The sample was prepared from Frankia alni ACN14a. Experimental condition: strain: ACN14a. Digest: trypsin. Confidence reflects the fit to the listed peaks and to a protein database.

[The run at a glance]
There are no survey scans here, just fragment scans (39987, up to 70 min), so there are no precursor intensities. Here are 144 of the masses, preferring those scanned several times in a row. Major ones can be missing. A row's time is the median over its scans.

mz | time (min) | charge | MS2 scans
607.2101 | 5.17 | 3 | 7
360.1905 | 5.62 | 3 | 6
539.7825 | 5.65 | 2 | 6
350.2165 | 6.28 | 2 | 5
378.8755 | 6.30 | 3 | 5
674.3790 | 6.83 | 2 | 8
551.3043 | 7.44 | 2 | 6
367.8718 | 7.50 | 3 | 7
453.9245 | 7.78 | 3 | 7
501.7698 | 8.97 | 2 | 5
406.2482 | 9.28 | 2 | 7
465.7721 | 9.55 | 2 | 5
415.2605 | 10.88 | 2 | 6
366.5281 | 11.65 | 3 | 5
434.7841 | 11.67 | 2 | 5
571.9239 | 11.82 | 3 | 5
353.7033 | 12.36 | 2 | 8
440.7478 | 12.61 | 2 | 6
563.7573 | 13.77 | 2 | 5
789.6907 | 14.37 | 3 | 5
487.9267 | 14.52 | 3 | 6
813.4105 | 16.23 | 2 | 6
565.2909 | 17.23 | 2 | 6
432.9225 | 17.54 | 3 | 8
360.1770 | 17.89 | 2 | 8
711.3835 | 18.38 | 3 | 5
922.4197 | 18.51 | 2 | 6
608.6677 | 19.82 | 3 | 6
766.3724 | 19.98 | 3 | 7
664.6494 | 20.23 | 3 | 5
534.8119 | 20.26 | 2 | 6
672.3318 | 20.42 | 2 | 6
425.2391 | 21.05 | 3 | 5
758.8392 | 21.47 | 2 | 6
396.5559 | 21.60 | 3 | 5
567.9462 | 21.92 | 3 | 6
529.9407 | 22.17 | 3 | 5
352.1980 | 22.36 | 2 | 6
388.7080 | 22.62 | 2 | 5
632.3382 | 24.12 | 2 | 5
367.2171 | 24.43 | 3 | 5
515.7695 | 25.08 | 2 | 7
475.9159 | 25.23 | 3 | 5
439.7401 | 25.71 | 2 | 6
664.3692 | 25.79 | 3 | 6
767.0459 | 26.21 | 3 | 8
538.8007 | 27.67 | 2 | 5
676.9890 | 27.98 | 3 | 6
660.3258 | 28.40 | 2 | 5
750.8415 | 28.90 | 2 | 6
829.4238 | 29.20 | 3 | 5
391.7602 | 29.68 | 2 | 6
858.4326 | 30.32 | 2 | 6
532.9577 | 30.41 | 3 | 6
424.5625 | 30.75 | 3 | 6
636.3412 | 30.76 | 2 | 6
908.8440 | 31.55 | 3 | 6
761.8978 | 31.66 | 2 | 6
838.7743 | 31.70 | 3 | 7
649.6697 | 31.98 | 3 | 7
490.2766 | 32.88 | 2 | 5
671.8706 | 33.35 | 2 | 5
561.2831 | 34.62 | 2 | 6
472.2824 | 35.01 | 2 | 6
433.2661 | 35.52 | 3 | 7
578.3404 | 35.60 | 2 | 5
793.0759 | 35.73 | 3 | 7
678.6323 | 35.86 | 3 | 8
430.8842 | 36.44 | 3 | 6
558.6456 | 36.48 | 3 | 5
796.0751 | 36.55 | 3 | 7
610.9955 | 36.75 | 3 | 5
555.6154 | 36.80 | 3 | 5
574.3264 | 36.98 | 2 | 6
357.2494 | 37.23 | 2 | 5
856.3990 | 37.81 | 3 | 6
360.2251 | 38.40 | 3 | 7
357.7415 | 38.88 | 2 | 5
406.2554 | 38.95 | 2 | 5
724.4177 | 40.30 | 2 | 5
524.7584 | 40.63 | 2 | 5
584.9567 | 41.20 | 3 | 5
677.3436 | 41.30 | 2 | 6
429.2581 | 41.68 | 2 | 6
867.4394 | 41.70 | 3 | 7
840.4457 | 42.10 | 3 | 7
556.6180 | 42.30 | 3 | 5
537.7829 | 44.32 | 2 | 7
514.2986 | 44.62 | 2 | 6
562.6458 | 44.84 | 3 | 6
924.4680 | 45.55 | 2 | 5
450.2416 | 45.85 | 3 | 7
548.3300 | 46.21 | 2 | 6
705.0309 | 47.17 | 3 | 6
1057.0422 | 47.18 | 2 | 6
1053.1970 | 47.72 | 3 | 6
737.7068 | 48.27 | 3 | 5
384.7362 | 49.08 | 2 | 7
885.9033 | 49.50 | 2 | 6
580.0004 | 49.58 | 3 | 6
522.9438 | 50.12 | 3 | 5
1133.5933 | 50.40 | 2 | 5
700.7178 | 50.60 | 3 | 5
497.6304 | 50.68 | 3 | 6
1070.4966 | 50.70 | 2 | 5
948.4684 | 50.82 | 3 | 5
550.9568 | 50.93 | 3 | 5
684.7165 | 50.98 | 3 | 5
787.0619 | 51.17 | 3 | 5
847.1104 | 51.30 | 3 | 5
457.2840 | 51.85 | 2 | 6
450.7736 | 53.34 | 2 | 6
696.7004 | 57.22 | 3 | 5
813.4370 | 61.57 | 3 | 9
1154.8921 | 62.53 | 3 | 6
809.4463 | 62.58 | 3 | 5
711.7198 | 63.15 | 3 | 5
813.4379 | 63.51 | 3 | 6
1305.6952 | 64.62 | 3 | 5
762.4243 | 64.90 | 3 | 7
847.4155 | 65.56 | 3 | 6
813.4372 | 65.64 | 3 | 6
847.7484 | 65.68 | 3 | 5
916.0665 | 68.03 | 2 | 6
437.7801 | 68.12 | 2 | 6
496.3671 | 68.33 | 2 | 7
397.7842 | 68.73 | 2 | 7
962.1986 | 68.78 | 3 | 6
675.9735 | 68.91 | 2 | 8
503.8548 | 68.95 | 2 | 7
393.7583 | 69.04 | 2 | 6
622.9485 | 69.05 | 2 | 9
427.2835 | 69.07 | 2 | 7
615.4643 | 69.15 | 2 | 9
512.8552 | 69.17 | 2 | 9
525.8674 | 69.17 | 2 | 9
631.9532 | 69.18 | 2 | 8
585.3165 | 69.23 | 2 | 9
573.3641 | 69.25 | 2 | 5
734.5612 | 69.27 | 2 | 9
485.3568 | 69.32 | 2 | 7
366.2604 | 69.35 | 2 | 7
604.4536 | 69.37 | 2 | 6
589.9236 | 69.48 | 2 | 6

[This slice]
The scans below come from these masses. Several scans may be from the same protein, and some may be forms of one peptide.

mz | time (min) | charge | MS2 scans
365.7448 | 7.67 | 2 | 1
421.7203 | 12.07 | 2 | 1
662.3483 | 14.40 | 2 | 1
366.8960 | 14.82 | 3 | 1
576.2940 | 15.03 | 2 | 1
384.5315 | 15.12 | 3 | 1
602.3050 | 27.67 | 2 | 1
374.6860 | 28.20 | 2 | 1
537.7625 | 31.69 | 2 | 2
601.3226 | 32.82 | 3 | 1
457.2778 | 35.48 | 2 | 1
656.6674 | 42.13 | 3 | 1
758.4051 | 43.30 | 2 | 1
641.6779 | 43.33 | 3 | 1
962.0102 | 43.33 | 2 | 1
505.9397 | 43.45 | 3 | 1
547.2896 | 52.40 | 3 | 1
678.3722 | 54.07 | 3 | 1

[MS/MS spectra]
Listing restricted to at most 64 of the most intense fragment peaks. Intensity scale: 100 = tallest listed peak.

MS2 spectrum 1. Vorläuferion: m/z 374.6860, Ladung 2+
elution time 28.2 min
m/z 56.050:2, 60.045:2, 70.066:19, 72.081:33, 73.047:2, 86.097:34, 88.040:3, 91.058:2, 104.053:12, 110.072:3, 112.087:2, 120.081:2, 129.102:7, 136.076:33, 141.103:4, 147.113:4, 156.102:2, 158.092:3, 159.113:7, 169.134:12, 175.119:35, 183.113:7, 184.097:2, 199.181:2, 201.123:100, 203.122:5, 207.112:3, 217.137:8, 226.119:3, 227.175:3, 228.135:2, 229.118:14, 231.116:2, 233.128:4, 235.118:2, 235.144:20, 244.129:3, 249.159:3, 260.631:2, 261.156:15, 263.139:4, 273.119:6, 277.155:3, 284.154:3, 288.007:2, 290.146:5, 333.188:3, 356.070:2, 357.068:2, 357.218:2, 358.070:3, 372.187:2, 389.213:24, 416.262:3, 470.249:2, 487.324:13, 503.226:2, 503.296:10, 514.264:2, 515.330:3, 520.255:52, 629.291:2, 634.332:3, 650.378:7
Call: none found

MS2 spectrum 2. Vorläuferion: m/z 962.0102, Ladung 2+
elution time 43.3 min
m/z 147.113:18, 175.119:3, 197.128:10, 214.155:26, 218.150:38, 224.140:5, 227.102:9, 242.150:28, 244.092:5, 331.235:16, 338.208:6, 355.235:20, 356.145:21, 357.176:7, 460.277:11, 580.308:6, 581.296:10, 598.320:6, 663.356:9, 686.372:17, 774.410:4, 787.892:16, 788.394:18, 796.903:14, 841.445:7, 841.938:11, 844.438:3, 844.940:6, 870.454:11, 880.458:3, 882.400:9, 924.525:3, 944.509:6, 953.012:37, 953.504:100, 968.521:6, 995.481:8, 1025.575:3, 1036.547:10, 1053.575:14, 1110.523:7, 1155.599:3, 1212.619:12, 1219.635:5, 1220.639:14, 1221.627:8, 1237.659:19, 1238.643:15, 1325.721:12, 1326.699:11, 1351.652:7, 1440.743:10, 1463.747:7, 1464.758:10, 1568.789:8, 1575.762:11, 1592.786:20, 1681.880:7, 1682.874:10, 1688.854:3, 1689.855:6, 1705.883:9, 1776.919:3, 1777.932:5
Call: QLLQDLGREPSPEEIAK [confident]
Protein: RNA polymerase sigma factor SigA (rpoD, Q0RP58)
What each peak is: 953.504 prec-NH3++, 218.150 y2, 953.012 prec-H2O++, 242.150 b2, 214.155 a2, 356.145 internal PEE, 355.235 b3, 1592.786 b14, 1237.659 b11, 147.113 y1, 788.394 b14-NH3++, 686.372 y6, 331.235 y3, 787.892 b14-H2O++, 1220.639 b11-NH3, 1053.575 b9, 796.903 b14++, 1325.721 y12, 1212.619 y11, 870.454 y8, 460.277 y4, 1575.762 b14-NH3, 1464.758 b13 isotope, 1036.547 b9-NH3, 581.296 b5-NH3, 1682.874 y15 isotope, 1440.743 y13, 663.356 y12++, 227.102 internal EP, 1705.883 b15, 1568.789 y14, 1681.880 y15, 357.176 internal LQD, 841.445 y15++, 1463.747 b13, 598.320 b5, 580.308 b5-H2O, 338.208 b3-NH3, 844.940 b15-NH3++, 1689.855 b15-NH3 isotope, 1777.932 y16-NH3, 244.092 internal QD, 1219.635 b11-H2O, 224.140 b2-H2O, 844.438 b15-H2O++, 1025.575 a9, 1776.919 b16, 924.525 b8, 1155.599 y10, 880.458 b16-NH3++, 1688.854 b15-NH3

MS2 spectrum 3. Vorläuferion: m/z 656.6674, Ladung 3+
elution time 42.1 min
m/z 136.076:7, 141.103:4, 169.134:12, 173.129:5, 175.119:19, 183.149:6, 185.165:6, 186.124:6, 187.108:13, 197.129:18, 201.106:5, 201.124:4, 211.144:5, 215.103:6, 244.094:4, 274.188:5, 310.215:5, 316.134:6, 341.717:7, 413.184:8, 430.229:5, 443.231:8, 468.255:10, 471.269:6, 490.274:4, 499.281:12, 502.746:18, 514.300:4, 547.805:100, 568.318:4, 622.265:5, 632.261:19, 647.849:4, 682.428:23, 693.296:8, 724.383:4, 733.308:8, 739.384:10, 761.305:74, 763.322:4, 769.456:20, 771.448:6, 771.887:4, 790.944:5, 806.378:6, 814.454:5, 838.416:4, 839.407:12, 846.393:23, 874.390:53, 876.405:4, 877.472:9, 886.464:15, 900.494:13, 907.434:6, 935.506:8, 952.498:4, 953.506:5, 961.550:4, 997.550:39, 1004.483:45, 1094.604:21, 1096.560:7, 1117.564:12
Call: SREGSDEIPPMSPTVLPR [probable]
Protein: RNA polymerase sigma factor SigA (rpoD, Q0RP58)
What each peak is: 547.805 y10++, 761.305 b7, 874.390 b8, 997.550 y9, 682.428 y6, 846.393 a8, 1094.604 y10, 769.456 y7, 632.261 b6, 175.119 y1, 900.494 y8, 499.281 y9++, 733.308 a7, 413.184 internal PPMS, 341.717 y6++, 316.134 internal PMS, 183.149 internal IP-CO, 211.144 internal IP, 173.129 internal TV-CO, 310.215 internal VLP, 201.124 internal TV, 490.274 y9-H2O++

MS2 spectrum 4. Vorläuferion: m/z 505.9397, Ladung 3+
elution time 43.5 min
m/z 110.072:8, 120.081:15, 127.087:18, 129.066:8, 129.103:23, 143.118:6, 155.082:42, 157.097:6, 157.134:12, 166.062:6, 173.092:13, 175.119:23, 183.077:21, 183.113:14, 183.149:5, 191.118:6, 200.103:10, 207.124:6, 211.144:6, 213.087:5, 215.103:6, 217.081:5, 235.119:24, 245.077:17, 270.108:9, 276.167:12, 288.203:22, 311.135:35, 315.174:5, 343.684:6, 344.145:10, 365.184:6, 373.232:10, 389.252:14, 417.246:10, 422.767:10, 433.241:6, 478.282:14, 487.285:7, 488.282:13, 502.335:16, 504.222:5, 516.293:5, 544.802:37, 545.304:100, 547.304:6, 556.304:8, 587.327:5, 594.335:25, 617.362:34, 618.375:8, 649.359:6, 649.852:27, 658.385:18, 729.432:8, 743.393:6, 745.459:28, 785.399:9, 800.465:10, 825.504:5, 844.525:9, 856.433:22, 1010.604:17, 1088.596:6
Call: EAQVDEVKDLITR [confident]
Protein: RNA polymerase sigma factor SigA (rpoD, Q0RP58)
What each peak is: 544.802 y9++, 311.135 b3-H2O, 617.362 y5, 745.459 y6, 649.852 y11-NH3++, 594.335 y10++, 175.119 y1, 183.077 b2-H2O, 502.335 y4, 389.252 y3, 478.282 y8-H2O++, 173.092 a2, 276.167 y2, 422.767 y7++, 344.145 internal VDE, 373.232 y6++, 844.525 y7, 487.285 y8++, 649.359 y11-H2O++, 1088.596 y9

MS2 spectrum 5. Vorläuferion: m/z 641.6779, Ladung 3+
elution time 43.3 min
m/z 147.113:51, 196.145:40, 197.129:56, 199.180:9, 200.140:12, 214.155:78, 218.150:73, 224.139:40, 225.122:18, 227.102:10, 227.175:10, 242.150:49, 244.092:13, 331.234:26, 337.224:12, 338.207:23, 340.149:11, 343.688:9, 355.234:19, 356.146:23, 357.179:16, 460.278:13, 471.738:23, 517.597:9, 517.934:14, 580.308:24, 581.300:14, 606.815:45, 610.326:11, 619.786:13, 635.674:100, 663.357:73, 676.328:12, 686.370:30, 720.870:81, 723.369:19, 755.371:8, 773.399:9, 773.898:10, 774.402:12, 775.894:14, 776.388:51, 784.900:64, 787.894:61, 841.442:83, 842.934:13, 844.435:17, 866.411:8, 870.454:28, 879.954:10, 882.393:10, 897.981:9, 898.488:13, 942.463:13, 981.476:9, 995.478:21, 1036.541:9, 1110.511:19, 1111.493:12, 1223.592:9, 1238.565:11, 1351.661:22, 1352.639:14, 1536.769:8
Same neutral mass as scan 2, in a different charge state and at about the same time. Recurring here: scan 2's y1, y2, y3, y4, y6, y8, y12++ and y15++.
Call: QLLQDLGREPSPEEIAK [confident]
Protein: RNA polymerase sigma factor SigA (rpoD, Q0RP58)
What each peak is: 635.674 prec-H2O+++, 841.442 y15++, 720.870 y13++, 214.155 a2, 218.150 y2, 663.357 y12++, 784.900 y14++, 787.894 b14-H2O++, 147.113 y1, 776.388 y14-NH3++, 242.150 b2, 606.815 y11++, 224.139 b2-H2O, 686.370 y6, 870.454 y8, 331.234 y3, 580.308 b5-H2O, 338.207 b3-NH3, 356.146 internal PEE, 723.369 b13-H2O++, 355.234 b3, 225.122 b2-NH3, 844.435 b15-H2O++, 357.179 internal LQD, 775.894 y14-H2O++, 460.278 y4, 898.488 y16++ isotope, 244.092 internal QD, 337.224 b3-H2O, 200.140 y2-H2O, 610.326 b11-H2O++, 879.954 b16-H2O++, 227.102 internal EP, 227.175 internal LL, 1036.541 b9-NH3, 199.180 internal LL-CO, 773.399 y7, 897.981 y16++, 343.688 y6++

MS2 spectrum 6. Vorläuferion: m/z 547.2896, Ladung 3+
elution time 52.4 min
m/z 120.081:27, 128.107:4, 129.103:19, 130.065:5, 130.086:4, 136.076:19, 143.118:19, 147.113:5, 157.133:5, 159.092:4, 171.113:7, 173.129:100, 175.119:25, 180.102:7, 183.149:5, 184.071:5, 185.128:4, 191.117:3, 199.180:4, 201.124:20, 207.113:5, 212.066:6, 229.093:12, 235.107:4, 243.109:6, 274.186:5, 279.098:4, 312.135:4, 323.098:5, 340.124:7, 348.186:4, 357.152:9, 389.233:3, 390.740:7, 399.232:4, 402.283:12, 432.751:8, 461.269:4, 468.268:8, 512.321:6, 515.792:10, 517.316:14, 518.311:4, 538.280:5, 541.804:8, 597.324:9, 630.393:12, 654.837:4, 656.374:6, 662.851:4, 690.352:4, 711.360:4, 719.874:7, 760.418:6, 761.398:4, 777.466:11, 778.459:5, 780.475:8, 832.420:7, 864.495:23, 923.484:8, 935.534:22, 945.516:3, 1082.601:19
Call: unidentified
A peptide near this m/z would explain some peaks: SLNNQFASFIDKVR, charge 3, m/z 546.96; its peaks: 175.119 y1, 201.124 b2, 274.186 y2, 402.283 y3, 630.393 y5, 777.466 y6, 864.495 y7, 935.534 y8, 1082.601 y9

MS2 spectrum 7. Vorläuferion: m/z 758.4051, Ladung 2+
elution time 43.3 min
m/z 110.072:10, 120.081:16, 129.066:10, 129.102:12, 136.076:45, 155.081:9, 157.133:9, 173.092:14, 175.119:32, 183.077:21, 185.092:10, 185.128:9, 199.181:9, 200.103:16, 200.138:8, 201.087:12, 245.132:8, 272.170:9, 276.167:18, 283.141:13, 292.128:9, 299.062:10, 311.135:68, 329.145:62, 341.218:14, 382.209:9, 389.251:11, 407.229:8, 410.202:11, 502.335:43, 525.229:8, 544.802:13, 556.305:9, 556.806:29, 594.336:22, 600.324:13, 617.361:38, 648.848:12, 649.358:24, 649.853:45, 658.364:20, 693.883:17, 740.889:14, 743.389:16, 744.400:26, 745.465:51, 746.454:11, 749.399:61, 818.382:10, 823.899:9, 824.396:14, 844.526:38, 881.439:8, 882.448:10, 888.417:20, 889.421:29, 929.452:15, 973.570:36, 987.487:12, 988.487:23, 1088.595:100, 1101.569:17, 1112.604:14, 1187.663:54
The same neutral mass as scan 4, in a different charge state and at about the same time. Shared peaks include that scan's y2, y3, y4, y5, y7, y9, y9++ and y10++.
Call: EAQVDEVKDLITR [confident]
Protein: RNA polymerase sigma factor SigA (rpoD, Q0RP58)
What each peak is: 1088.595 y9, 311.135 b3-H2O, 329.145 b3, 749.399 prec-H2O++, 1187.663 y10, 649.853 y11-NH3++, 502.335 y4, 617.361 y5, 844.526 y7, 973.570 y8, 175.119 y1, 649.358 y11-H2O++, 594.336 y10++, 183.077 b2-H2O, 658.364 y11++, 276.167 y2, 693.883 y12++, 200.103 internal AQ, 173.092 a2, 544.802 y9++, 201.087 b2, 389.251 y3, 410.202 b4-H2O, 525.229 b5-H2O, 881.439 b8-H2O

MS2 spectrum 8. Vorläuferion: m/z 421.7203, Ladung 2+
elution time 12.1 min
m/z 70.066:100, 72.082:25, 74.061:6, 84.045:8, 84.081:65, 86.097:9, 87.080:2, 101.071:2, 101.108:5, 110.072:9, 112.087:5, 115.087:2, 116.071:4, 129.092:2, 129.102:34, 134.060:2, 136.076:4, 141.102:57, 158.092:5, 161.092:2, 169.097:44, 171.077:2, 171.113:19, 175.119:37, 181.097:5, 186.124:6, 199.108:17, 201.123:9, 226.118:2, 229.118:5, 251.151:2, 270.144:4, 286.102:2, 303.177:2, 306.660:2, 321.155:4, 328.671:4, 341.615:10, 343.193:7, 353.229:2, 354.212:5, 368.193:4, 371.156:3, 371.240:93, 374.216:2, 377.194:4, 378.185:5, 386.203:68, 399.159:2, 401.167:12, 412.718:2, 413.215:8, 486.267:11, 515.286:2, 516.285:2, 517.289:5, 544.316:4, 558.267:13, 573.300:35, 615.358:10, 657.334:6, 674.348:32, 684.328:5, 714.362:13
Call: APTSDPVR [confident]
Protein: RNA polymerase sigma factor SigA (rpoD, Q0RP58)
What each peak is: 70.066 imm(P), 371.240 y3, 386.203 y7++, 141.102 a2, 169.097 b2, 175.119 y1, 573.300 y5, 674.348 y6, 72.082 imm(V), 171.113 internal PT-CO, 199.108 internal PT, 401.167 internal PTSD, 486.267 y4, 74.061 imm(T), 158.092 y1-NH3, 112.087 imm(R-NH3), 354.212 y3-NH3, 181.097 internal PT-H2O, 328.671 y6-H2O++, 270.144 b3, 377.194 y7-H2O++, 353.229 y3-H2O, 412.718 prec-H2O++

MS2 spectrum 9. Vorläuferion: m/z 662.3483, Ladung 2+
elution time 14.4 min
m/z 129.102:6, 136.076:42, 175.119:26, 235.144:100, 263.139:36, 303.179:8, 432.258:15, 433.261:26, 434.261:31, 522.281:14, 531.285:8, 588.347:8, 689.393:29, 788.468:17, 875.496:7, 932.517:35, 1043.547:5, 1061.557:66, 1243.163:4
Call: YVEGSVTTSPKR [confident]
Protein: Aldo/keto reductase (FRAAL4478, Q0RHB1)
What each peak is: 235.144 a2, 1061.557 y10, 136.076 imm(Y), 263.139 b2, 932.517 y9, 689.393 y6, 175.119 y1, 788.468 y7, 522.281 y10-H2O++, 531.285 y10++, 588.347 y5, 875.496 y8, 1043.547 y10-H2O

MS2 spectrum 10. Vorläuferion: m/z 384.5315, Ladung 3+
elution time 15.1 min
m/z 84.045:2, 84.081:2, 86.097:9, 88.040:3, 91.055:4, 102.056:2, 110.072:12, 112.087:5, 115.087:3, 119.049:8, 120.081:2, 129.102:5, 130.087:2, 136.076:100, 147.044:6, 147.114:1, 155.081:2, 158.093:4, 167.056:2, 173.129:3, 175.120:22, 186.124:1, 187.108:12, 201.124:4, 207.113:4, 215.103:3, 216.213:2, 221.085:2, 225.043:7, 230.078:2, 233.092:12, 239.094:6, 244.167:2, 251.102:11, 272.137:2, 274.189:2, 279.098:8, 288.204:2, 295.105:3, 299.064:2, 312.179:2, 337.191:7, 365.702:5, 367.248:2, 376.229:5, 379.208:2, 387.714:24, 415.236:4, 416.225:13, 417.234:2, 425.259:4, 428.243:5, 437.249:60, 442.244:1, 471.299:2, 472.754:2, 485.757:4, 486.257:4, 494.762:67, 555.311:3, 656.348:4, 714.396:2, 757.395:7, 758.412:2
Call: YDVTTRPSGR [confident]
Protein: Aldo/keto reductase (FRAAL4478, Q0RHB1)
What each peak is: 136.076 imm(Y), 494.762 y9++, 437.249 y8++, 387.714 y7++, 175.120 y1, 416.225 y4, 187.108 internal DV-CO, 251.102 a2, 279.098 b2, 337.191 y6++, 757.395 y7-NH3, 428.243 y8-H2O++, 112.087 imm(R-NH3), 656.348 y6-NH3, 485.757 y9-H2O++, 486.257 y9-H2O++ isotope, 201.124 internal VT, 158.093 y1-NH3, 173.129 internal VT-CO, 215.103 internal DV, 88.040 imm(D), 442.244 internal TRPS

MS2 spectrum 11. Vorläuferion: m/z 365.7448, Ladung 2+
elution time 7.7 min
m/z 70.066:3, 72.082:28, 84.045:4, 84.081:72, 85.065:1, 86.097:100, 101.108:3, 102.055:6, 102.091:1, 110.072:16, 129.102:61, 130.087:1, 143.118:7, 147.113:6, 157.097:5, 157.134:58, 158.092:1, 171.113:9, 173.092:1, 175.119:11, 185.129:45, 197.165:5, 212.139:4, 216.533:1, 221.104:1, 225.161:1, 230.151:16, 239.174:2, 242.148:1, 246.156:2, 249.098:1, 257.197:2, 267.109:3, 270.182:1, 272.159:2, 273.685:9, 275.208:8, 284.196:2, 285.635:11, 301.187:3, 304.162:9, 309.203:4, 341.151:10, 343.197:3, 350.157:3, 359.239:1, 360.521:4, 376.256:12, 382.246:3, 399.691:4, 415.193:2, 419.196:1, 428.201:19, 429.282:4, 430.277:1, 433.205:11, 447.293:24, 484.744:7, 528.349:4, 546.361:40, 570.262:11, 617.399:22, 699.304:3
Call: LAVATKK [confident]
Protein: RNA polymerase sigma factor SigA (rpoD, Q0RP58)
What each peak is: 86.097 imm(L/I), 84.081 imm(K-NH3), 129.102 y1-H2O, 157.134 a2, 185.129 b2, 546.361 y5, 72.082 imm(V), 447.293 y4, 617.399 y6, 230.151 internal TK, 376.256 y3, 171.113 internal AV, 273.685 y5++, 275.208 y2, 143.118 internal AV-CO, 147.113 y1, 429.282 y4-H2O, 528.349 y5-H2O, 212.139 internal TK-H2O, 309.203 y6++, 301.187 internal ATK, 343.197 internal AVAT, 101.108 imm(K), 272.159 internal VAT, 257.197 y2-H2O, 284.196 b3, 242.148 internal AVA, 173.092 internal AT, 130.087 y1-NH3

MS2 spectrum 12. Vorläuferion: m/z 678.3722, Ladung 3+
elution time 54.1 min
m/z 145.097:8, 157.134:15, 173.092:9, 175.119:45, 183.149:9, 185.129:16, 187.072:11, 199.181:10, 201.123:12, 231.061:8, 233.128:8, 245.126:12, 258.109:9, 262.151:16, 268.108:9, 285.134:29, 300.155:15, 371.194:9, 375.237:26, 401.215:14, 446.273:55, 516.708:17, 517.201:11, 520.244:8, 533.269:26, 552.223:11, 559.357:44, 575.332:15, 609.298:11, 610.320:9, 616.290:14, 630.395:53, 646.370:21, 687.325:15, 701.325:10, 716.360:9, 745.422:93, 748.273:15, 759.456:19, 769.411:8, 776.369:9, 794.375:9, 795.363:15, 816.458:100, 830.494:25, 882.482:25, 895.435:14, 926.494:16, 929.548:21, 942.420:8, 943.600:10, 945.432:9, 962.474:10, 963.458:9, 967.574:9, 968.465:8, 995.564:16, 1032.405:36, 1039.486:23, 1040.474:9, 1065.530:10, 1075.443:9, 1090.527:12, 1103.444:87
Call: EVAAAHGASPAQIALAWTIR [confident]
Protein: Aldo/keto reductase (FRAAL4478, Q0RHB1)
What each peak is: 175.119 y1, 830.494 y7, 646.370 y5, 759.456 y6, 575.332 y4, 300.155 b3, 201.123 a2, 1090.527 b12, 962.474 b11, 794.375 b9, 371.194 b4, 776.369 b9-H2O
Probably co-isolated: FHPYAADDDALADALALSR, charge 3, m/z 678.00; its peaks: 262.151 y2, 285.134 b2, 375.237 y3, 446.273 y4, 559.357 y5, 616.290 b5, 630.395 y6, 687.325 b6, 745.422 y7, 816.458 y8, 929.548 y9, 1032.405 b9, 1103.444 b10

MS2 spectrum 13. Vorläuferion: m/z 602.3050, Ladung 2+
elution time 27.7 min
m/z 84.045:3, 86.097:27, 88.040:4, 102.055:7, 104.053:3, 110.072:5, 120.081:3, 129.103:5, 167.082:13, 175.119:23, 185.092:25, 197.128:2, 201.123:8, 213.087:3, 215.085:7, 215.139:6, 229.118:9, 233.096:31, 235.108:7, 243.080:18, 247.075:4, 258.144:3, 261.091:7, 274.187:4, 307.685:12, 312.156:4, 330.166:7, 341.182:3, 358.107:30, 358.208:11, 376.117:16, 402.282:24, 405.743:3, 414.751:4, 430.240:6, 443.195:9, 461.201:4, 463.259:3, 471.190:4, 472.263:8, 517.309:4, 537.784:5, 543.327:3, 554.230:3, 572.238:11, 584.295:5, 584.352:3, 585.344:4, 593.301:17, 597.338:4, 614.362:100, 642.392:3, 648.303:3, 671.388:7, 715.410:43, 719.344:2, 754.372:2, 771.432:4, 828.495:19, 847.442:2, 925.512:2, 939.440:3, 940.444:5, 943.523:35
Call: EMDLTPDKVR [confident]
Protein: RNA polymerase sigma factor SigA (rpoD, Q0RP58)
What each peak is: 614.362 y5, 715.410 y6, 943.523 y8, 233.096 a2, 358.107 b3-H2O, 86.097 imm(L/I), 185.092 internal PD-CO, 402.282 y3, 175.119 y1, 828.495 y7, 243.080 b2-H2O, 593.301 prec-H2O++, 376.117 b3, 307.685 y5++, 572.238 b5-H2O, 358.208 y6++, 229.118 internal DL, 472.263 y8++, 201.123 internal DL-CO, 102.055 a1, 261.091 b2, 330.166 internal DLT, 215.139 internal LT, 537.784 y9++, 274.187 y2, 597.338 y5-NH3, 517.309 y4, 414.751 y7++, 471.190 b4-H2O, 312.156 internal DLT-H2O, 247.075 internal MD, 88.040 imm(D), 341.182 internal PDK, 405.743 y7-H2O++, 84.045 imm(E-H2O), 104.053 imm(M), 213.087 internal PD, 463.259 y8-H2O++, 925.512 y8-H2O, 197.128 internal LT-H2O
Probably co-isolated: GSESAEVIPTGR, charge 2, m/z 601.80; its peaks: 430.240 y4, 543.327 y5, 642.392 y6, 771.432 y7

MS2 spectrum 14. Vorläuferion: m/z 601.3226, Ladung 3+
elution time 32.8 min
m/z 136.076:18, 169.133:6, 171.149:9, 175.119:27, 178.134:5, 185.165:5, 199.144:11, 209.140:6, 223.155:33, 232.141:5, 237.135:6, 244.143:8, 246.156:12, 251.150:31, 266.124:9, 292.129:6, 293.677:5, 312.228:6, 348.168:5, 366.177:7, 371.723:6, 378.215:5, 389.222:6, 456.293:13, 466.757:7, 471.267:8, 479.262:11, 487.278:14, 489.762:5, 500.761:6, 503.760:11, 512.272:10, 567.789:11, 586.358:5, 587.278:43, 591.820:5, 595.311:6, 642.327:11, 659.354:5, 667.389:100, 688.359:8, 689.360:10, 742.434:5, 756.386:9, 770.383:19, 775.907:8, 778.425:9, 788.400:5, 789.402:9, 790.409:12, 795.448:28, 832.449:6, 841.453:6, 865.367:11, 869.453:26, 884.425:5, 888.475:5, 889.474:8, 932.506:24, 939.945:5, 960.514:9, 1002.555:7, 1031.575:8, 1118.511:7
Call: HLDLYQVHQPNPAIR as its M+1 isotope [confident]
Protein: Aldo/keto reductase (FRAAL4478, Q0RHB1)
What each peak is: 667.389 y6, 223.155 a2, 251.150 b2, 795.448 y7, 175.119 y1, 869.453 b7, 932.506 y8, 770.383 b6, 136.076 imm(Y), 456.293 y4, 503.760 b8++, 479.262 b4, 567.789 b9++, 642.327 b5, 778.425 y7-NH3, 266.124 internal HQ, 775.907 y13++, 1031.575 y9, 466.757 y8++, 366.177 b3, 841.453 a7, 595.311 prec-NH3+++, 292.129 internal YQ, 237.135 internal VH, 832.449 y14++, 209.140 internal VH-CO, 348.168 b3-H2O

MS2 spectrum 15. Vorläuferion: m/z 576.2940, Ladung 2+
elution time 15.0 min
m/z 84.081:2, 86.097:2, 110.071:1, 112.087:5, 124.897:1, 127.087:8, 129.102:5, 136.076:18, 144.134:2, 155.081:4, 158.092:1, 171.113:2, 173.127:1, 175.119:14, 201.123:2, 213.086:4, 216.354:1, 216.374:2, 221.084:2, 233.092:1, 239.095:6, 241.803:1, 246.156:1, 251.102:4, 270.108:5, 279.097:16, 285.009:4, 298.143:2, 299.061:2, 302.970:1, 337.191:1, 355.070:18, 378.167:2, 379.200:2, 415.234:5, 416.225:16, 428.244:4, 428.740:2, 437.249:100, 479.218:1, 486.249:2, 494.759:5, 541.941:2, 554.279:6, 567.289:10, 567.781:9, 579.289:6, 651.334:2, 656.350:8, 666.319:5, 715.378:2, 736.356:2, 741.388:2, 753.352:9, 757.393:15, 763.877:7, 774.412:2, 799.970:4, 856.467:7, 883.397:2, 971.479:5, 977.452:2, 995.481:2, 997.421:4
Same neutral mass as scan 10, at another charge and at about the same time. Recurring here: that scan's b2, y1, y4, y6++, y8++ and y9++.
Call: YDVTTRPSGR [confident]
Protein: Aldo/keto reductase (FRAAL4478, Q0RHB1)
What each peak is: 437.249 y8++, 136.076 imm(Y), 416.225 y4, 279.097 b2, 757.393 y7-NH3, 175.119 y1, 567.289 prec-H2O++, 567.781 prec-NH3++, 656.350 y6-NH3, 856.467 y8-NH3, 494.759 y9++, 971.479 y9-NH3, 112.087 imm(R-NH3), 251.102 a2, 428.244 y8-H2O++, 736.356 b6, 378.167 b3, 428.740 y8-NH3++, 977.452 b9, 201.123 internal VT, 379.200 y7-NH3++, 774.412 y7, 486.249 y9-NH3++, 173.127 internal VT-CO, 337.191 y6++, 158.092 y1-NH3, 479.218 b4
Probably co-isolated: GPDESSPYGSR, charge 2, m/z 576.25; its peaks: 155.081 b2, 270.108 b3, 579.289 y5, 666.319 y6, 753.352 y7, 997.421 y9

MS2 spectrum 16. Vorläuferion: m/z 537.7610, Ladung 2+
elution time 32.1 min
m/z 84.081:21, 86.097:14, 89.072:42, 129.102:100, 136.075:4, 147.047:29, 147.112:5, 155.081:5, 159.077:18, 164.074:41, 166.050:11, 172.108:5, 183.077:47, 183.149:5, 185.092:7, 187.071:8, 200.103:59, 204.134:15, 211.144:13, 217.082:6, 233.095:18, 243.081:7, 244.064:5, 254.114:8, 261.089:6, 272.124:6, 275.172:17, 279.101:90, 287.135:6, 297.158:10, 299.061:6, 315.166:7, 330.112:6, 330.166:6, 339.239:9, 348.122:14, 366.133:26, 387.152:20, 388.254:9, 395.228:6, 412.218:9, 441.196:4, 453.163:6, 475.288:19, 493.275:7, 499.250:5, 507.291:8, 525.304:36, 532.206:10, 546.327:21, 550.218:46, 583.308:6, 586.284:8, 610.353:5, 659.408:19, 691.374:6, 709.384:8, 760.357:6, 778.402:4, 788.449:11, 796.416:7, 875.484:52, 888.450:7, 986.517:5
Call: no confident match
A peptide near this m/z would explain some peaks: AQSELASLAGK, charge 2, m/z 537.79; its peaks: 147.112 y1, 200.103 b2, 204.134 y2, 275.172 y3, 287.135 b3, 388.254 y4, 475.288 y5, 546.327 y6, 659.408 y7, 788.449 y8, 875.484 y9

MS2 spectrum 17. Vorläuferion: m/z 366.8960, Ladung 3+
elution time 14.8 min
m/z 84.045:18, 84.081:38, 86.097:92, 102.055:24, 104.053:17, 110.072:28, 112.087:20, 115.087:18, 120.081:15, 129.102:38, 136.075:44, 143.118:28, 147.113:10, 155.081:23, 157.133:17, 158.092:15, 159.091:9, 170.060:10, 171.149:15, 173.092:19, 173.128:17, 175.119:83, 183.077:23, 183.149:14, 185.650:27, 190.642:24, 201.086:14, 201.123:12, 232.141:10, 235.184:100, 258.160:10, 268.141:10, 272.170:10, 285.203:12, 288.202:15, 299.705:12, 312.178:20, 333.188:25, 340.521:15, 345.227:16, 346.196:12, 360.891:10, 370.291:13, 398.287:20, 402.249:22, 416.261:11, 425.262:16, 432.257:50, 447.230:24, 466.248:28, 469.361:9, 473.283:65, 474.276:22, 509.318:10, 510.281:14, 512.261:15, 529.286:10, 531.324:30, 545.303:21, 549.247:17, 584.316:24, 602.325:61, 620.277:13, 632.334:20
Call: RKLVEANLR [confident]
Protein: RNA polymerase sigma factor SigA (rpoD, Q0RP58)
What each peak is: 86.097 imm(L/I), 175.119 y1, 473.283 y4, 602.325 y5, 84.081 imm(K-NH3), 190.642 b3-H2O++, 102.055 imm(E), 584.316 y5-H2O, 402.249 y3, 112.087 imm(R-NH3), 398.287 b3, 84.045 imm(E-H2O), 158.092 y1-NH3, 288.202 y2, 370.291 a3, 285.203 b2, 360.891 prec-H2O+++

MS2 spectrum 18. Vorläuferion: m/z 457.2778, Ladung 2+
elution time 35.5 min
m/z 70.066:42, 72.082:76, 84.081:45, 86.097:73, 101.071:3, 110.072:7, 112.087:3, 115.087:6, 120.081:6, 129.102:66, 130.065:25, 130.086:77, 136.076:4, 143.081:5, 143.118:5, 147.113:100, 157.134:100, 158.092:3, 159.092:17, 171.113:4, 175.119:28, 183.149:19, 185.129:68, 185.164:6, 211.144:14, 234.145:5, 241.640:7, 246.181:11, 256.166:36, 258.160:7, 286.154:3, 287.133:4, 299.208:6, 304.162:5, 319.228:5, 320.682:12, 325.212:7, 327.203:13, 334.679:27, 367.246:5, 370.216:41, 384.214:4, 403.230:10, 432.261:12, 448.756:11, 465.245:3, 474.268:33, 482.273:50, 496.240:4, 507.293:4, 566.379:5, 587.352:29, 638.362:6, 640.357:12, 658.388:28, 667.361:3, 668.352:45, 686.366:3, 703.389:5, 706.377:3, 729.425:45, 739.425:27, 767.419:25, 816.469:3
Call: ALAALAVER [confident]
Protein: Aldo/keto reductase (FRAAL4478, Q0RHB1)
What each peak is: 157.134 a2, 72.082 imm(V), 86.097 imm(L/I), 185.129 b2, 729.425 y7, 256.166 b3, 474.268 y4, 587.352 y5, 175.119 y1, 658.388 y6, 327.203 b4, 403.230 y3, 299.208 a4, 115.087 internal AA-CO, 143.081 internal AA, 143.118 internal AV-CO, 304.162 y2, 287.133 y2-NH3, 171.113 internal AV, 158.092 y1-NH3, 112.087 imm(R-NH3), 286.154 y2-H2O

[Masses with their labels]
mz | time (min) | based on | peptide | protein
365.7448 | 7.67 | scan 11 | LAVATKK | rpoD
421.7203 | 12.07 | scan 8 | APTSDPVR | rpoD
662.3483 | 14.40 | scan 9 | YVEGSVTTSPKR | Aldo/keto reductase (Q0RHB1)
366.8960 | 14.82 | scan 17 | RKLVEANLR | rpoD
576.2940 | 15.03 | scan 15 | YDVTTRPSGR | Aldo/keto reductase (Q0RHB1)
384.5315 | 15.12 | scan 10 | YDVTTRPSGR | Aldo/keto reductase (Q0RHB1)
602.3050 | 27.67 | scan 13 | EMDLTPDKVR | rpoD
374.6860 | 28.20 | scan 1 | no label | -
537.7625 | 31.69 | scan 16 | no label | -
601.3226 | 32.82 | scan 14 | HLDLYQVHQPNPAIR as its M+1 isotope | Aldo/keto reductase (Q0RHB1)
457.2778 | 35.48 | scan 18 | ALAALAVER | Aldo/keto reductase (Q0RHB1)
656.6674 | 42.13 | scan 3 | SREGSDEIPPMSPTVLPR | rpoD
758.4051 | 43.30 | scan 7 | EAQVDEVKDLITR | rpoD
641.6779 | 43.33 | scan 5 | QLLQDLGREPSPEEIAK | rpoD
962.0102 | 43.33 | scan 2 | QLLQDLGREPSPEEIAK | rpoD
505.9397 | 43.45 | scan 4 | EAQVDEVKDLITR | rpoD
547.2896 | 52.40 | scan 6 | no label | -
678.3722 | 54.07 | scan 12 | EVAAAHGASPAQIALAWTIR | Aldo/keto reductase (Q0RHB1)

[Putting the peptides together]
- Scans 2, 3, 4, 5, 7, 8, 11, 13 and 17: 7 peptides of RNA polymerase sigma factor SigA (rpoD, Q0RP58). These scans cover residues 8-38, 106-113, 147-153, 174-182 and 266-292 of its 409 residues.
- Scans 9, 10, 12, 14, 15 and 18: 5 peptides of Aldo/keto reductase (FRAAL4478, Q0RHB1). These scans cover residues 9-20, 122-136, 221-230, 255-274 and 324-332 of its 335 residues.